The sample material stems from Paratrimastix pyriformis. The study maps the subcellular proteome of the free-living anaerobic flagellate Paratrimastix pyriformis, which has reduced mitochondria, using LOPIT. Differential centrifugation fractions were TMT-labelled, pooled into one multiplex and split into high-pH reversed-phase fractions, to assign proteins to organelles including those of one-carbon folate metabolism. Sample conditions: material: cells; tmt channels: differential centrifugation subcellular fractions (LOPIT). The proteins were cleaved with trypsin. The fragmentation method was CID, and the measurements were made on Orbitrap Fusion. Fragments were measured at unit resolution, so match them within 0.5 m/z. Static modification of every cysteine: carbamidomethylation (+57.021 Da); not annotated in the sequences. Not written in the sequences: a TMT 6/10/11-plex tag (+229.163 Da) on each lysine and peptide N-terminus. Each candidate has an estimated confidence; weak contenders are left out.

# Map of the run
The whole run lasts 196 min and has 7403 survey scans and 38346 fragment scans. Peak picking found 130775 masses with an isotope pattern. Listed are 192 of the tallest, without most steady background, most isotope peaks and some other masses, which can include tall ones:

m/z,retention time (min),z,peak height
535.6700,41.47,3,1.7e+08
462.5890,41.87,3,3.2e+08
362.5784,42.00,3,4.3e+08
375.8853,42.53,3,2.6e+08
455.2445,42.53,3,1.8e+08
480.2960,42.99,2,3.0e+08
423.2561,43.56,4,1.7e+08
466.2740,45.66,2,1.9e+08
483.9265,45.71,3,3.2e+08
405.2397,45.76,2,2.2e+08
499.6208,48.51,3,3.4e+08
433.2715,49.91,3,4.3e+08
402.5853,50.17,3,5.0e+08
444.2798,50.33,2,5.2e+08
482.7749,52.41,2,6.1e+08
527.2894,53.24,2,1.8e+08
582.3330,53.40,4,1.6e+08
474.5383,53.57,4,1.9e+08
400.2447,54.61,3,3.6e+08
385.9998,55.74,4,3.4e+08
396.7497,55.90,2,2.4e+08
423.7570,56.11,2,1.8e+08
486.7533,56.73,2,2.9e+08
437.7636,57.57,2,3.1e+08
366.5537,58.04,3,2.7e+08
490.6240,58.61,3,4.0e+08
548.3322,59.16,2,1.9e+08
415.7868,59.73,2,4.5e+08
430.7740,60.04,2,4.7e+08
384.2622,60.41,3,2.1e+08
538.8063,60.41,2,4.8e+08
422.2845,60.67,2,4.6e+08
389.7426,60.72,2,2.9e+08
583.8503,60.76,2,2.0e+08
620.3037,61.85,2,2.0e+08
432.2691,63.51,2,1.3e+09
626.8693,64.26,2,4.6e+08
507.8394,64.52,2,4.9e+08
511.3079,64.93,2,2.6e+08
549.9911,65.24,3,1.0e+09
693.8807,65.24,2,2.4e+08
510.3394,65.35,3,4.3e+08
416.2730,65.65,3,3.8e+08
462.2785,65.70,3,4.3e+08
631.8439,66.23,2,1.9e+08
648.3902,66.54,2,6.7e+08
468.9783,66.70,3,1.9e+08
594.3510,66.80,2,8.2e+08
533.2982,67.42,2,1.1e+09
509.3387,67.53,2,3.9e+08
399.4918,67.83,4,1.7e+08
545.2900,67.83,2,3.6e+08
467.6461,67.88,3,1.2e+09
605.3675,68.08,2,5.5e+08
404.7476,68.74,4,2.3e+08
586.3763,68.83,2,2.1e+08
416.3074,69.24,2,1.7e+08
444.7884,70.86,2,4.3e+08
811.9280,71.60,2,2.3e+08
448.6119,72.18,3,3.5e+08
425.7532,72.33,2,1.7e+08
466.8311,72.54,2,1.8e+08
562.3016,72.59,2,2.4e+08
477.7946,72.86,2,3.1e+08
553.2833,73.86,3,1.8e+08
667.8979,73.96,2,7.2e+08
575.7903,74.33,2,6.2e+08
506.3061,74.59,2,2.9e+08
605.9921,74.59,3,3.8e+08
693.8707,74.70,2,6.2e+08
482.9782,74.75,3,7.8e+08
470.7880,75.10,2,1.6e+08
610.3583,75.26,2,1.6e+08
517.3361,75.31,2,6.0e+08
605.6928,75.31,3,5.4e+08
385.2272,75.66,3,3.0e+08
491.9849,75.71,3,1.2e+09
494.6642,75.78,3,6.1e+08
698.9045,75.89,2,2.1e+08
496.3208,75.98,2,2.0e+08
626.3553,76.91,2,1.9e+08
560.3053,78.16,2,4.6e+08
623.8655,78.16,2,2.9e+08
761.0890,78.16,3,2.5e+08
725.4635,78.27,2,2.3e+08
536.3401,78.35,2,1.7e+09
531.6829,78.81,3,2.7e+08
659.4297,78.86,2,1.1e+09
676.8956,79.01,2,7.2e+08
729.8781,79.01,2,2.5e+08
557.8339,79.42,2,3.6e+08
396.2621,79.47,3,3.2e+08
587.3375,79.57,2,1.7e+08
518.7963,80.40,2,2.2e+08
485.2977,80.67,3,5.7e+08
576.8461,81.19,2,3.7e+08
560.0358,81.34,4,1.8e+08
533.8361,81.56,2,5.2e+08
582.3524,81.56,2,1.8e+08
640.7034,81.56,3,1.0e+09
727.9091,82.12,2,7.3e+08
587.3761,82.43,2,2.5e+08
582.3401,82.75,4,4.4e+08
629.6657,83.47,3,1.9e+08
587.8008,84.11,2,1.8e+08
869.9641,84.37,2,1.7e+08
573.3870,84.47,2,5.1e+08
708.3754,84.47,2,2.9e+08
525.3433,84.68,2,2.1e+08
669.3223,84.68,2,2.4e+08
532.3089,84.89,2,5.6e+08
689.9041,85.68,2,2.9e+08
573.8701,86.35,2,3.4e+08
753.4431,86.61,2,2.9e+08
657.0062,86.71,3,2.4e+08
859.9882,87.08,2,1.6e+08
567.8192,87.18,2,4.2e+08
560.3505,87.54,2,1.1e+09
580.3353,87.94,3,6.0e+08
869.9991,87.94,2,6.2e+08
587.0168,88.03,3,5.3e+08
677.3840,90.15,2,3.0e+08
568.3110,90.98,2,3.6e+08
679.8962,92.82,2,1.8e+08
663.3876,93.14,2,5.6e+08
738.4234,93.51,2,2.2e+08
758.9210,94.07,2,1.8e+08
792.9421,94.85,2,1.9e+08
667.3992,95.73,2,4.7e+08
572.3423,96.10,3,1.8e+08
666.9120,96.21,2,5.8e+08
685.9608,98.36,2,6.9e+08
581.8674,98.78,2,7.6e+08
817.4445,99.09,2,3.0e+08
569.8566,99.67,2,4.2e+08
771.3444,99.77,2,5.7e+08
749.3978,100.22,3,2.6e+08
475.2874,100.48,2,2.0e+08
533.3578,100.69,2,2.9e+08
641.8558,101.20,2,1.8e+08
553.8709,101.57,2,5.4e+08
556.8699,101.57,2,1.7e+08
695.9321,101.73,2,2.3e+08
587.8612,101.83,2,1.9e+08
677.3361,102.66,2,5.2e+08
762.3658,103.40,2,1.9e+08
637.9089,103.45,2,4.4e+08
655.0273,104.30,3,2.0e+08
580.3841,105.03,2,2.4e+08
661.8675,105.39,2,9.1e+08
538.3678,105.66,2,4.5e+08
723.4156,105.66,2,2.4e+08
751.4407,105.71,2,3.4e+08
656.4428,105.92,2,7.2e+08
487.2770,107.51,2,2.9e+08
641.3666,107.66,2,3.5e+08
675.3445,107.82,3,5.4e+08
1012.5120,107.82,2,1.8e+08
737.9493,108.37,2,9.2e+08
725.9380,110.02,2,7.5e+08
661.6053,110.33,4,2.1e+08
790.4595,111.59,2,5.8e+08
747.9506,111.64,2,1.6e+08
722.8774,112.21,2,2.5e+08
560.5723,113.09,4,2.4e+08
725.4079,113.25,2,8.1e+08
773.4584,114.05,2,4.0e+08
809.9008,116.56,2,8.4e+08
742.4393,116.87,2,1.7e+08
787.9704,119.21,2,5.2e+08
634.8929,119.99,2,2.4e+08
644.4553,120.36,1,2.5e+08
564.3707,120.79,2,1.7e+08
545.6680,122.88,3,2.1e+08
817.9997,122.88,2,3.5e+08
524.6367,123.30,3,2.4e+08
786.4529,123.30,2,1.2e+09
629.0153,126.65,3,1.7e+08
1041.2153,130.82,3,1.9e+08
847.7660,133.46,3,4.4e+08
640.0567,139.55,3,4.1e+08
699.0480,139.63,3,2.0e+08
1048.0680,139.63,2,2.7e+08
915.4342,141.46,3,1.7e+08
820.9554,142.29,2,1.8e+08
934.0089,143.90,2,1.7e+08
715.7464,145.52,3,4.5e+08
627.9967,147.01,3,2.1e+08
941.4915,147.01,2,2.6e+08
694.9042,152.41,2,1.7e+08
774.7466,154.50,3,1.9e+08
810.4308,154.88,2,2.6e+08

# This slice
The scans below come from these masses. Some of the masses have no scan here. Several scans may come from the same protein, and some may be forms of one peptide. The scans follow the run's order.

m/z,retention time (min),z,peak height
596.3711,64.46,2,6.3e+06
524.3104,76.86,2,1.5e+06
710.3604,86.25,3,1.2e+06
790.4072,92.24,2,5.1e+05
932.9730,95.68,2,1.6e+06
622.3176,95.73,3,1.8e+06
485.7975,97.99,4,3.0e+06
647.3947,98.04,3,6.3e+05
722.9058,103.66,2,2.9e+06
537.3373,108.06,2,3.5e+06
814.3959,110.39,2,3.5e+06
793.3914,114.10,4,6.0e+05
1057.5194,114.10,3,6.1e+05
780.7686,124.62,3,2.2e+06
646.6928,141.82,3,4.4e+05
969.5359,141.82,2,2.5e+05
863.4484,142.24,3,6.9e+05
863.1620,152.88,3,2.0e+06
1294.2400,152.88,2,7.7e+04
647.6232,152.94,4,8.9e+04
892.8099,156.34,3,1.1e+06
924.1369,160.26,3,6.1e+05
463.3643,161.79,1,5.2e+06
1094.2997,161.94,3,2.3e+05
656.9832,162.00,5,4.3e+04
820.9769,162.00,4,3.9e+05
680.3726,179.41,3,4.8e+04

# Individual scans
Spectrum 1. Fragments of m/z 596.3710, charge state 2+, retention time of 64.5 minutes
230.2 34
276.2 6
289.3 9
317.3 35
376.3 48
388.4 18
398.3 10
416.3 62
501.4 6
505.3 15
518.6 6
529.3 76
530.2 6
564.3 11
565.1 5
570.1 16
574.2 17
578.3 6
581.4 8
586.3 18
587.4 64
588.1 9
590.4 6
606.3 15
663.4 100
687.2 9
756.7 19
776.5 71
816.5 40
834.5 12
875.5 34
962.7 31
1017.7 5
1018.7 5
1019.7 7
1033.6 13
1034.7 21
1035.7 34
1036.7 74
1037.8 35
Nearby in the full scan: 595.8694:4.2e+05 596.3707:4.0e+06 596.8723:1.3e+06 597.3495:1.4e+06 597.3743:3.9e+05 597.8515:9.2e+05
Peak identities: 376.3: y1 +K; 505.3: y2 +E; 606.3: y3 +T; 663.4: y4 +G; 776.5: y5 +I; 875.5: y6 +V; 317.3: b1 +S; 416.3: b2 +V; 529.3: b3 +I; 586.3: b4 +G; 816.5: b6 +TE; 398.3: b2-H2O; 289.3: a1; 388.4: a2; 501.4: a3; 587.4: precursor-H2O^2; 530.2: b3 isotope
Proposed sequence: SVIGTEK
Posterior probability: 0.95
Source protein: Glucosamine-6-phosphate deaminase 1 (PAPYR_3177, A0ABQ8USP2)

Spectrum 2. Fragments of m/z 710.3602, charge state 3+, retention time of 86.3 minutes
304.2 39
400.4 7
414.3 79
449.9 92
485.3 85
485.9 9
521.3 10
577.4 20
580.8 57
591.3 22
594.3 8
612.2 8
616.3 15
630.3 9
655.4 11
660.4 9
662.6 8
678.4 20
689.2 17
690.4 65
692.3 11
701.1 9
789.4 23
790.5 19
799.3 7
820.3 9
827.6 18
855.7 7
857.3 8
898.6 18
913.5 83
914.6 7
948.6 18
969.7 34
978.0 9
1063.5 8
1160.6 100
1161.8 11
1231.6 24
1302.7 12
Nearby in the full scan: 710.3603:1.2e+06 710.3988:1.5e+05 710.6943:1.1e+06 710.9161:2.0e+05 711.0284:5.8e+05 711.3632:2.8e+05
Peak identities: 304.2: y2 +ER; 660.4: y6; 820.3: y7 +C; 948.6: y8 +Q; 1063.5: y9 +D; 1160.6: y10 +P; 580.8: y10^2; 1231.6: y11 +A; 616.3: y11^2; 1302.7: y12 +A; 577.4: b3 +LYA; 690.4: b4 +L; 827.6: b5 +H; 414.3: b5^2; 898.6: b6 +A; 449.9: b6^2; 969.7: b7 +A; 485.3: b7^2; 591.3: b9^2 +PD; 655.4: b10^2 +Q; 799.3: b13^2 +CGA; 913.5: b15^2 +LD; 978.0: b16^2 +E; 662.6: a4; 1161.8: y10 isotope
Proposed sequence: LYALHAAPDQCGALDER
Posterior probability: 0.99
Source protein: Uncharacterized protein (PAPYR_5637, A0ABQ8UMV8)

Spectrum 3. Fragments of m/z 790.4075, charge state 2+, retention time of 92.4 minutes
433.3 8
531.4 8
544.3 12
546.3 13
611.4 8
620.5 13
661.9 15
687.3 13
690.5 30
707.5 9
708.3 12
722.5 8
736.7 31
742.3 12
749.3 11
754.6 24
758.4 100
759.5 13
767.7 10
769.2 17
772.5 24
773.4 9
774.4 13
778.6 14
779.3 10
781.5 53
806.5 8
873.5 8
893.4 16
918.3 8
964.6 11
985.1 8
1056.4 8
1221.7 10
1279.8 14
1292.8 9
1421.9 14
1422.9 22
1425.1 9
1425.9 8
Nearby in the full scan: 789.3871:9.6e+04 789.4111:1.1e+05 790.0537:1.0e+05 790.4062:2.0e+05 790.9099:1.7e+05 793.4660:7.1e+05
Peak identities: 687.3: y6; 873.5: y7 +W; 1279.8: y10 +ENY; 544.3: b3 +AEN; 707.5: b4 +Y; 893.4: b5 +W; 964.6: b6 +A; 1221.7: b8 +QE; 1292.8: b9 +A; 690.5: b4-NH3; 781.5: precursor-H2O^2
Proposed sequence: AENYWAQEALR
Posterior probability: 0.99
Source protein: Uncharacterized protein (PAPYR_3286, A0ABQ8USY0)

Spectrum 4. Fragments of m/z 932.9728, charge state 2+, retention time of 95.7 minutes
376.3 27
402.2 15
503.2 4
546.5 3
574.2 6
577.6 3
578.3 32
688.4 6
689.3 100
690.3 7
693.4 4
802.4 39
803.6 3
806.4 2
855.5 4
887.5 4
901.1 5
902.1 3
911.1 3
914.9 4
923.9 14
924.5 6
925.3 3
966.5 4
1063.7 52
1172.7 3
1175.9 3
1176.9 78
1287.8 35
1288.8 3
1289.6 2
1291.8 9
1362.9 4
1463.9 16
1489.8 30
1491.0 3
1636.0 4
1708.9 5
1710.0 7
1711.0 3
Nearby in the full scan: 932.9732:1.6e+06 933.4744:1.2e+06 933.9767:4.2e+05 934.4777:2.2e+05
Peak identities: 376.3: y1 +K; 578.3: y3 +SD; 693.4: y4 +D; 806.4: y5 +L; 966.5: y6 +C; 1063.7: y7 +P; 1176.9: y8 +L; 1291.8: y9 +D; 1362.9: y10 +A; 1463.9: y11 +T; 402.2: b2 +GD; 503.2: b3 +T; 574.2: b4 +A; 689.3: b5 +D; 802.4: b6 +L; 1172.7: b9 +PCL; 1287.8: b10 +D; 1489.8: b12 +SD; 546.5: a4; 923.9: precursor-H2O^2; 690.3: b5 isotope; 803.6: b6 isotope; 1288.8: b10 isotope; 1491.0: b12 isotope
Proposed sequence: GDTADLPCLDSDK
Posterior probability: 0.99
Source protein: Uncharacterized protein (PAPYR_5637, A0ABQ8UMV8)

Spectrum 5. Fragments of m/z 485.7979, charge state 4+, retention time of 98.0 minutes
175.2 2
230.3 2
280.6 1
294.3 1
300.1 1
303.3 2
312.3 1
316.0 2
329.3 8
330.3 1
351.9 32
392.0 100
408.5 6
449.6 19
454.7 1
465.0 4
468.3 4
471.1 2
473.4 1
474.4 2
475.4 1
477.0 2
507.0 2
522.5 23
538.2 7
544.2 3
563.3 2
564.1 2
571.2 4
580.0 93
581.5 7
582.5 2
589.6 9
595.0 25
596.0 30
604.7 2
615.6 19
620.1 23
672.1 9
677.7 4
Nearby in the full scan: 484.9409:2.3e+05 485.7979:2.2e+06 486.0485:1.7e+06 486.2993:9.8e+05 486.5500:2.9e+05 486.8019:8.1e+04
Peak identities: 329.3: y3 +PGR; 392.0: y7^2; 449.6: y8^2 +D; 507.0: y9^2 +D; 563.3: y10^2 +I; 620.1: y11^2 +L; 677.7: y12^2 +D; 351.9: b2^2 +KD; 408.5: b3^2 +L; 465.0: b4^2 +I; 522.5: b5^2 +D; 580.0: b6^2 +D; 615.6: b7^2 +A; 672.1: b8^2 +L; 589.6: b12^3; 468.3: y4-NH3
Proposed sequence: KDLIDDALLRPGR
Posterior probability: 0.99
Source protein: Vesicle-fusing ATPase (PAPYR_9960, A0ABQ8UCR1)

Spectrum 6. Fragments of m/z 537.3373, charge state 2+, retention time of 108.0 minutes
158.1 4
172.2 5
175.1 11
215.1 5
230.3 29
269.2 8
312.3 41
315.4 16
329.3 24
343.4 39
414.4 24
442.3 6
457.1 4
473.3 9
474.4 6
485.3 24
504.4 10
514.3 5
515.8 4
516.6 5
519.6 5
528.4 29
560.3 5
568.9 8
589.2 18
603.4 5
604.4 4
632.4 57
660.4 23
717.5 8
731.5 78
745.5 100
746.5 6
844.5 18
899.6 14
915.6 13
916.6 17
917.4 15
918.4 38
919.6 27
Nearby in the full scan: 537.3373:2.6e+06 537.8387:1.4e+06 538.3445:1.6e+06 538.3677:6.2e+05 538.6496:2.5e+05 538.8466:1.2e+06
Peak identities: 175.1: y1 +R; 329.3: y3 +PG; 442.3: y4 +L; 589.2: y5 +F; 660.4: y6 +A; 731.5: y7 +A; 343.4: b1 +L; 414.4: b2 +A; 485.3: b3 +A; 632.4: b4 +F; 745.5: b5 +L; 899.6: b7 +PG; 158.1: y1-NH3; 215.1: y2-NH3; 315.4: a1; 717.5: a5; 528.4: precursor-H2O^2; 746.5: b5 isotope
Proposed sequence: LAAFLPGR
Posterior probability: 0.99
Source protein: RNA helicase (PAPYR_7785, A0ABQ8UFG0)

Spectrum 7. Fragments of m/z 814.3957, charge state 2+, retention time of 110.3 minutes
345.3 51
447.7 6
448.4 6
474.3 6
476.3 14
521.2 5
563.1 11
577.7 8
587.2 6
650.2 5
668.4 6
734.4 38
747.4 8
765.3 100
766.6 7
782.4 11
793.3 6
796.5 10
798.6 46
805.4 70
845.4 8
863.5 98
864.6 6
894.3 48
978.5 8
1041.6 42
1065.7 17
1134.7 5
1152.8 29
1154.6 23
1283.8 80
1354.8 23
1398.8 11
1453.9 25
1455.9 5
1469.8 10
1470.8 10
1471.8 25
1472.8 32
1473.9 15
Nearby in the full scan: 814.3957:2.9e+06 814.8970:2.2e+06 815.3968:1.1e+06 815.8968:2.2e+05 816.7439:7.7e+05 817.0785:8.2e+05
Peak identities: 474.3: y4; 587.2: y5 +L; 734.4: y6 +F; 863.5: y7 +E; 978.5: y8 +D; 1065.7: y9 +S; 1152.8: y10 +S; 1283.8: y11 +M; 476.3: b2 +DM; 563.1: b3 +S; 650.2: b4 +S; 765.3: b5 +D; 894.3: b6 +E; 1041.6: b7 +F; 1154.6: b8 +L; 1354.8: b10 +EA; 1453.9: b11 +V; 1134.7: y10-H2O; 747.4: b5-H2O; 448.4: a2; 345.3: y3 or b1; 805.4: precursor-H2O^2; 864.6: y7 isotope
Proposed sequence: DMSSDEFLEAVR
Posterior probability: 0.99
Source protein: Glucosamine-6-phosphate deaminase 1 (PAPYR_3177, A0ABQ8USP2)

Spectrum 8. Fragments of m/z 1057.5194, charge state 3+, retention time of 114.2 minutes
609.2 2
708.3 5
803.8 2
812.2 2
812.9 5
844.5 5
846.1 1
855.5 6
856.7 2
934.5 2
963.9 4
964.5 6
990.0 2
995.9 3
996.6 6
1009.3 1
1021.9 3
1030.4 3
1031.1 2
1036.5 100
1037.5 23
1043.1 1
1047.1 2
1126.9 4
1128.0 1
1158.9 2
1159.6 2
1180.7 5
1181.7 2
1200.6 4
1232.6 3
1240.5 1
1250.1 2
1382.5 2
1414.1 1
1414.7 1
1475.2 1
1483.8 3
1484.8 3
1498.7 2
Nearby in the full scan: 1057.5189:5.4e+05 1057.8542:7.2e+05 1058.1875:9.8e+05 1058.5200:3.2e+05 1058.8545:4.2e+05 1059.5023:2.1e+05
Peak identities: 844.5: y14^2; 995.9: y17^2 +STD; 609.2: b3 +DTY; 708.3: b4 +V; 855.5: b5 +F; 1180.7: b8 +PLD; 1483.8: b11 +STD; 1047.1: b16^2; 856.7: b5 isotope; 1181.7: b8 isotope; 1484.8: b11 isotope
Proposed sequence: DTYVFPLDSTDQVRPEQIACGM(+15.99)VQR
Posterior probability: 0.90
Source protein: Vesicle-fusing ATPase (PAPYR_9960, A0ABQ8UCR1)

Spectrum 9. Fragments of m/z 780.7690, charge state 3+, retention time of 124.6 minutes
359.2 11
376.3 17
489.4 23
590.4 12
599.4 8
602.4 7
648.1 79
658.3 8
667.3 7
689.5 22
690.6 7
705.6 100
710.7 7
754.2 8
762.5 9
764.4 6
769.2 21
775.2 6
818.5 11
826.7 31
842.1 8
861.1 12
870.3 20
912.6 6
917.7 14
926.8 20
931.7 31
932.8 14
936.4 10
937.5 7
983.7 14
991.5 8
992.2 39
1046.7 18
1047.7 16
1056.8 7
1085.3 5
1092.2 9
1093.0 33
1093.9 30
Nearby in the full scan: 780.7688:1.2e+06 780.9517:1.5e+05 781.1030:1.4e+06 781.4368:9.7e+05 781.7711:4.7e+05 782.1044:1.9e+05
Peak identities: 376.3: y1 +K; 489.4: y2 +L; 602.4: y3 +L; 689.5: y4 +S; 818.5: y5 +E; 931.7: y6 +L; 1046.7: y7 +D; 991.5: y15^2; 359.2: b1 +E; 590.4: b8^2; 648.1: b9^2 +D; 705.6: b10^2 +D; 826.7: b12^2 +LE; 870.3: b13^2 +S; 926.8: b14^2 +L; 861.1: b13-H2O^2; 917.7: b14-H2O^2; 690.6: y4 isotope; 932.8: y6 isotope
Proposed sequence: EPMRPLPEDDLESLLK
Posterior probability: 0.99
Source protein: Protein kinase domain-containing protein (PAPYR_4593, A0ABQ8UM41)

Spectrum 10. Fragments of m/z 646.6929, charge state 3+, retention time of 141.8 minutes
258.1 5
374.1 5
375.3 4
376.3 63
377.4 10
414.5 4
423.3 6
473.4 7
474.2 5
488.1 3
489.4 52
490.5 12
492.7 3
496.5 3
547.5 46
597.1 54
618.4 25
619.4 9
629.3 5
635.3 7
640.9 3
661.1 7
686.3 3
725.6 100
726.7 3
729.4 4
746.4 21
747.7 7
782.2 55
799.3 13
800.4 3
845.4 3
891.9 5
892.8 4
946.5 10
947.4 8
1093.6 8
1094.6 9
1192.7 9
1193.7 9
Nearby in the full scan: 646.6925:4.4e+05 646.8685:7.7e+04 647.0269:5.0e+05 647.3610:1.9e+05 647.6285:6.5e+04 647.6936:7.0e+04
Peak identities: 376.3: y1 +K; 489.4: y2 +L; 618.4: y3 +E; 746.4: y4 +Q; 423.3: y5^2 +V; 686.3: b4; 799.3: b5 +I; 946.5: b6 +F; 1093.6: b7 +F; 547.5: b7^2; 1192.7: b8 +V; 597.1: b8^2; 661.1: b9^2 +Q; 725.6: b10^2 +E; 782.2: b11^2 +L; 729.4: y4-NH3; 640.9: precursor-H2O^3; 377.4: y1 isotope; 490.5: y2 isotope; 619.4: y3 isotope; 800.4: b5 isotope
Proposed sequence: EDPDIFFVQELK
Posterior probability: 0.99
Source protein: Vesicle-fusing ATPase (PAPYR_9960, A0ABQ8UCR1)

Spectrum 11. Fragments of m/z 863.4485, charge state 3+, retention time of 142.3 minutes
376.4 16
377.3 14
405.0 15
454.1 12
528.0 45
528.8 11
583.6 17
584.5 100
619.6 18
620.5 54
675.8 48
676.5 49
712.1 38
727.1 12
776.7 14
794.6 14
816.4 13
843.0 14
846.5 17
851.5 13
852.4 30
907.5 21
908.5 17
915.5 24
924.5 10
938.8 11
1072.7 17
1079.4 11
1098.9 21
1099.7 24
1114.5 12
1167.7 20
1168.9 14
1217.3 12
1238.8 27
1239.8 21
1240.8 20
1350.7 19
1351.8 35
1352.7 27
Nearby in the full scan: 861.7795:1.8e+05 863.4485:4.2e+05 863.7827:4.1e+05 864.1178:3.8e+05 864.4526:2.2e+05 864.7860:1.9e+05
Peak identities: 376.4: y7^2; 1350.7: y14; 675.8: y14^2; 907.5: b8; 528.0: b9^2 +F; 1167.7: b10 +L; 1238.8: b11 +A; 712.1: b13^2 +PS; 1168.9: b10 isotope; 1239.8: b11 isotope
Proposed sequence: GAQGPPAVFLAPSPGGGFVSAMGMR
Posterior probability: 0.60
Alternatives: none of these (confidence 0.40)
Source protein: Uncharacterized protein (PAPYR_5637, A0ABQ8UMV8), if the peptide is right

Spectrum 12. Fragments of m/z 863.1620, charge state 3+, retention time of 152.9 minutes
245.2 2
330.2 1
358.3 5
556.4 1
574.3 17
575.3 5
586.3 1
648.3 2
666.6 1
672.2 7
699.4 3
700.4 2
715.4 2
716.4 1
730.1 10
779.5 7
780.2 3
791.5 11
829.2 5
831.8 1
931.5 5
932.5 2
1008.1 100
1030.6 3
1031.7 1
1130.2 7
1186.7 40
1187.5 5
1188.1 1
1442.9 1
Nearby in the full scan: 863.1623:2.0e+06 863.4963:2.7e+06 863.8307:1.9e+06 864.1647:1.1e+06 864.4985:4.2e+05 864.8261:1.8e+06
Peak identities: 330.2: y3 +IPT; 574.3: y5 +PF; 931.5: y6 +K; 1030.6: y7 +V; 699.4: b4; 730.1: b10^2; 829.2: b12^2 +VV; 1186.7: b16^2; 575.3: y5 isotope; 932.5: y6 isotope; 1031.7: y7 isotope
Proposed sequence: WAVLPENQQYVVKPFIPT
Posterior probability: 0.99
Source protein: Vesicle-fusing ATPase (PAPYR_9960, A0ABQ8UCR1)

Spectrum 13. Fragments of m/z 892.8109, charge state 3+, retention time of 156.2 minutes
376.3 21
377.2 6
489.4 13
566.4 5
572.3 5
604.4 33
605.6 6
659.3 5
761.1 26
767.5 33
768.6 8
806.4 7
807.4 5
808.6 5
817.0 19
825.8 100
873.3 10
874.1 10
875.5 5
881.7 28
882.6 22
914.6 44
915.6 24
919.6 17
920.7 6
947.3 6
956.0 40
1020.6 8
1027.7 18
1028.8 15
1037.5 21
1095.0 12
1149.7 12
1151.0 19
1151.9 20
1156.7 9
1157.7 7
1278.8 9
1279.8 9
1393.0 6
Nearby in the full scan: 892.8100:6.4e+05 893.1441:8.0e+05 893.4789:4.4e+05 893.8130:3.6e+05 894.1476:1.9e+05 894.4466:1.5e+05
Peak identities: 376.3: y1 +K; 489.4: y2 +L; 604.4: y3 +D; 767.5: y4 +Y; 914.6: y5 +F; 1027.7: y6 +I; 1156.7: y7 +E; 572.3: b4; 659.3: b5 +S; 806.4: b6 +F; 919.6: b7 +L; 1020.6: b8 +T; 1149.7: b9 +E; 1278.8: b10 +E; 761.1: b12^2 +NQ; 825.8: b13^2 +E; 956.0: b15^2 +IF; 1037.5: b16^2 +Y; 1151.0: b18^2 +DL; 566.4: b9-H2O^2; 377.2: y1 isotope; 768.6: y4 isotope; 915.6: y5 isotope; 920.7: b7 isotope; 1028.8: y6 isotope; 1157.7: y7 isotope; 1279.8: b10 isotope
Proposed sequence: GIATSFLTEENQEIFYDLK
Posterior probability: 0.99
Source protein: RNA helicase (PAPYR_7785, A0ABQ8UFG0)

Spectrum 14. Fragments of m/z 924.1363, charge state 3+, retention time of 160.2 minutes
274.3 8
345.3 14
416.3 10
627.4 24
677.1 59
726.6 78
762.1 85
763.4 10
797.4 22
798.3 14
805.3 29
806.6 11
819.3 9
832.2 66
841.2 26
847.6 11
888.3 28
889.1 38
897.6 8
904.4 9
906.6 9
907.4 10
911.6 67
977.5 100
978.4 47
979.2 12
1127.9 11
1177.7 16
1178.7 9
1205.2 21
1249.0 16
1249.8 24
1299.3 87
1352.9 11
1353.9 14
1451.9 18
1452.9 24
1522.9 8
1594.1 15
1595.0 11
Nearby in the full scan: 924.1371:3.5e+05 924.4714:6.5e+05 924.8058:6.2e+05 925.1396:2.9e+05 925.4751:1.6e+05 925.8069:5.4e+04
Peak identities: 274.3: y2 +VR; 345.3: y3 +A; 416.3: y4 +A; 805.3: y7 +QCT; 977.5: y9 +GD; 1177.7: y11 +SL; 847.6: b5; 627.4: b8^2 +YNE; 1352.9: b9 +V; 1451.9: b10 +V; 726.6: b10^2; 1522.9: b11 +A; 762.1: b11^2; 1594.1: b12 +A; 797.4: b12^2; 841.2: b13^2 +S; 897.6: b14^2 +L; 1127.9: b18^2; 832.2: b13-H2O^2; 677.1: b9^2 or y6; 1249.0: b21^2 or y12; 978.4: y9 isotope; 1178.7: y11 isotope; 1595.0: b12 isotope
Proposed sequence: LDFLEYNEVVAASLGDQCTAAVR
Posterior probability: 0.99
Source protein: Thymus-specific serine protease (PAPYR_4796, A0ABQ8UP29)

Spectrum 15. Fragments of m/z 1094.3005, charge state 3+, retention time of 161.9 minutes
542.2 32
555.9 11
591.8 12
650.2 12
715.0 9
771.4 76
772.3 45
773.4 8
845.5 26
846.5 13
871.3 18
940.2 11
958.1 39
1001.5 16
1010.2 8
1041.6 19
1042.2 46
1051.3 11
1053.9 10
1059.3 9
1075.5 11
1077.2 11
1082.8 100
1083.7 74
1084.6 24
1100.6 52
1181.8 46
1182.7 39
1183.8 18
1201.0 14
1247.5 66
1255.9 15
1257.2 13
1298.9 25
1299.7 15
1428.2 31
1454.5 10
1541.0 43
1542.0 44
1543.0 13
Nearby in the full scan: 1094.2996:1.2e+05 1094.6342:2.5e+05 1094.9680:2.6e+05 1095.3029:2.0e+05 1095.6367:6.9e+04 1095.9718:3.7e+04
Peak identities: 1082.8: y8; 542.2: y8^2; 1181.8: y9 +V; 871.3: y14^2; 1077.2: y18^2; 845.5: b6; 1298.9: b11; 650.2: b11^2; 1541.0: b13 +EL; 1001.5: b17^2; 1255.9: b22^2; 771.4: b13^2 or y5; 1041.6: y17^2 or b18-H2O^2; 846.5: b6 isotope; 1083.7: y8 isotope; 1182.7: y9 isotope; 1299.7: b11 isotope; 1542.0: b13 isotope
Proposed sequence: TIATTQPSVAVELPEFSVVPTIPGQLK
Posterior probability: 0.90
Source protein: Vesicle-fusing ATPase (PAPYR_9960, A0ABQ8UCR1)

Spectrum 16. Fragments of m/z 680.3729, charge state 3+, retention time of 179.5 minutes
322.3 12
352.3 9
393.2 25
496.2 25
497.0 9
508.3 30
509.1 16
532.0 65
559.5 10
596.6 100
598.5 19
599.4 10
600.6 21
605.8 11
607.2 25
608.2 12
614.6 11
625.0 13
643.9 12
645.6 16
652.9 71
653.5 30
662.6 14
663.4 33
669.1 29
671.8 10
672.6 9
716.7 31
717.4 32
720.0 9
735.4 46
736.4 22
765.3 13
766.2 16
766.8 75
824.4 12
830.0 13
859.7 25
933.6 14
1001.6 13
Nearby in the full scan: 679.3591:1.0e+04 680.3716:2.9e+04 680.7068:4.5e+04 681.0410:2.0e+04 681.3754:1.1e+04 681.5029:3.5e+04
Peak identities: 322.3: y2 +FR; 393.2: y3 +A; 508.3: y4 +D; 607.2: y5 +V; 735.4: y7 +GA; 765.3: b5; 532.0: b8^2 +ILA; 596.6: b9^2 +E; 652.9: b10^2 +I; 717.4: b12^2 +GA; 766.8: b13^2 +V; 824.4: b14^2 +D; 859.7: b15^2 +A; 643.9: b10-H2O^2; 608.2: y5 isotope; 736.4: y7 isotope
Proposed sequence: ASFTEILAEIGAVDAFR
Posterior probability: 0.90
Source protein: Vesicle-fusing ATPase (PAPYR_9960, A0ABQ8UCR1)

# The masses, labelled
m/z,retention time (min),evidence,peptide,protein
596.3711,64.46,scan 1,SVIGTEK,Glucosamine-6-phosphate deaminase 1 (A0ABQ8USP2)
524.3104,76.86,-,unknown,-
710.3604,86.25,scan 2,LYALHAAPDQCGALDER,Uncharacterized protein (A0ABQ8UMV8)
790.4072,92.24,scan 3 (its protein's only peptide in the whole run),AENYWAQEALR,Uncharacterized protein (A0ABQ8USY0) (rests on one peptide)
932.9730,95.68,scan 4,GDTADLPCLDSDK,Uncharacterized protein (A0ABQ8UMV8)
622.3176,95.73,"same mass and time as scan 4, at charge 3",GDTADLPCLDSDK,Uncharacterized protein (A0ABQ8UMV8)
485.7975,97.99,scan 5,KDLIDDALLRPGR,Vesicle-fusing ATPase (A0ABQ8UCR1)
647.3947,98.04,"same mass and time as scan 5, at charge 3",KDLIDDALLRPGR,Vesicle-fusing ATPase (A0ABQ8UCR1)
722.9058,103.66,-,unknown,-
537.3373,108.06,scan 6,LAAFLPGR,RNA helicase (A0ABQ8UFG0)
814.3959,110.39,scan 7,DMSSDEFLEAVR,Glucosamine-6-phosphate deaminase 1 (A0ABQ8USP2)
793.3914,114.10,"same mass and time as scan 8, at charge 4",DTYVFPLDSTDQVRPEQIACGM(+15.99)VQR,Vesicle-fusing ATPase (A0ABQ8UCR1)
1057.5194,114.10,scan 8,DTYVFPLDSTDQVRPEQIACGM(+15.99)VQR,Vesicle-fusing ATPase (A0ABQ8UCR1)
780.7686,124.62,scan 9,EPMRPLPEDDLESLLK,Protein kinase domain-containing protein (A0ABQ8UM41)
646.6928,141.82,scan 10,EDPDIFFVQELK,Vesicle-fusing ATPase (A0ABQ8UCR1)
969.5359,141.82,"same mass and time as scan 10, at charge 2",EDPDIFFVQELK,Vesicle-fusing ATPase (A0ABQ8UCR1)
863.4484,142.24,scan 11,GAQGPPAVFLAPSPGGGFVSAMGMR (uncertain),"Uncharacterized protein (A0ABQ8UMV8), if the peptide is right"
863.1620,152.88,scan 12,WAVLPENQQYVVKPFIPT,Vesicle-fusing ATPase (A0ABQ8UCR1)
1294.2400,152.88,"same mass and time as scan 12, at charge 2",WAVLPENQQYVVKPFIPT,Vesicle-fusing ATPase (A0ABQ8UCR1)
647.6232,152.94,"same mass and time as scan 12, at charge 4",WAVLPENQQYVVKPFIPT,Vesicle-fusing ATPase (A0ABQ8UCR1)
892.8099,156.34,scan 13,GIATSFLTEENQEIFYDLK,RNA helicase (A0ABQ8UFG0)
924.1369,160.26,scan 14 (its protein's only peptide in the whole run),LDFLEYNEVVAASLGDQCTAAVR,Thymus-specific serine protease (A0ABQ8UP29) (rests on one peptide)
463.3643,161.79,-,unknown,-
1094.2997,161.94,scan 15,TIATTQPSVAVELPEFSVVPTIPGQLK,Vesicle-fusing ATPase (A0ABQ8UCR1)
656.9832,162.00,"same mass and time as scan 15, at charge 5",TIATTQPSVAVELPEFSVVPTIPGQLK,Vesicle-fusing ATPase (A0ABQ8UCR1)
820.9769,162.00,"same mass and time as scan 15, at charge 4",TIATTQPSVAVELPEFSVVPTIPGQLK,Vesicle-fusing ATPase (A0ABQ8UCR1)
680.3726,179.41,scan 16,ASFTEILAEIGAVDAFR,Vesicle-fusing ATPase (A0ABQ8UCR1)

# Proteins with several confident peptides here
- Scans 1 and 7: 2 peptides of Glucosamine-6-phosphate deaminase 1 (PAPYR_3177, A0ABQ8USP2). These scans cover residues 22-28 and 825-836 of its 839 residues.
- Scans 2 and 4: 2 peptides of Uncharacterized protein (PAPYR_5637, A0ABQ8UMV8). These scans cover residues 977-989 and 1152-1168 of its 1349 residues. Scan 11 may belong here too.
- Scans 5, 8, 10, 12, 15 and 16: 6 peptides of Vesicle-fusing ATPase (PAPYR_9960, A0ABQ8UCR1). These scans cover residues 74-100, 125-136, 283-299, 488-512, 514-531 and 821-833 of its 862 residues.
- Scans 6 and 13: 2 peptides of RNA helicase (PAPYR_7785, A0ABQ8UFG0). These scans cover residues 563-570 and 954-972 of its 1278 residues.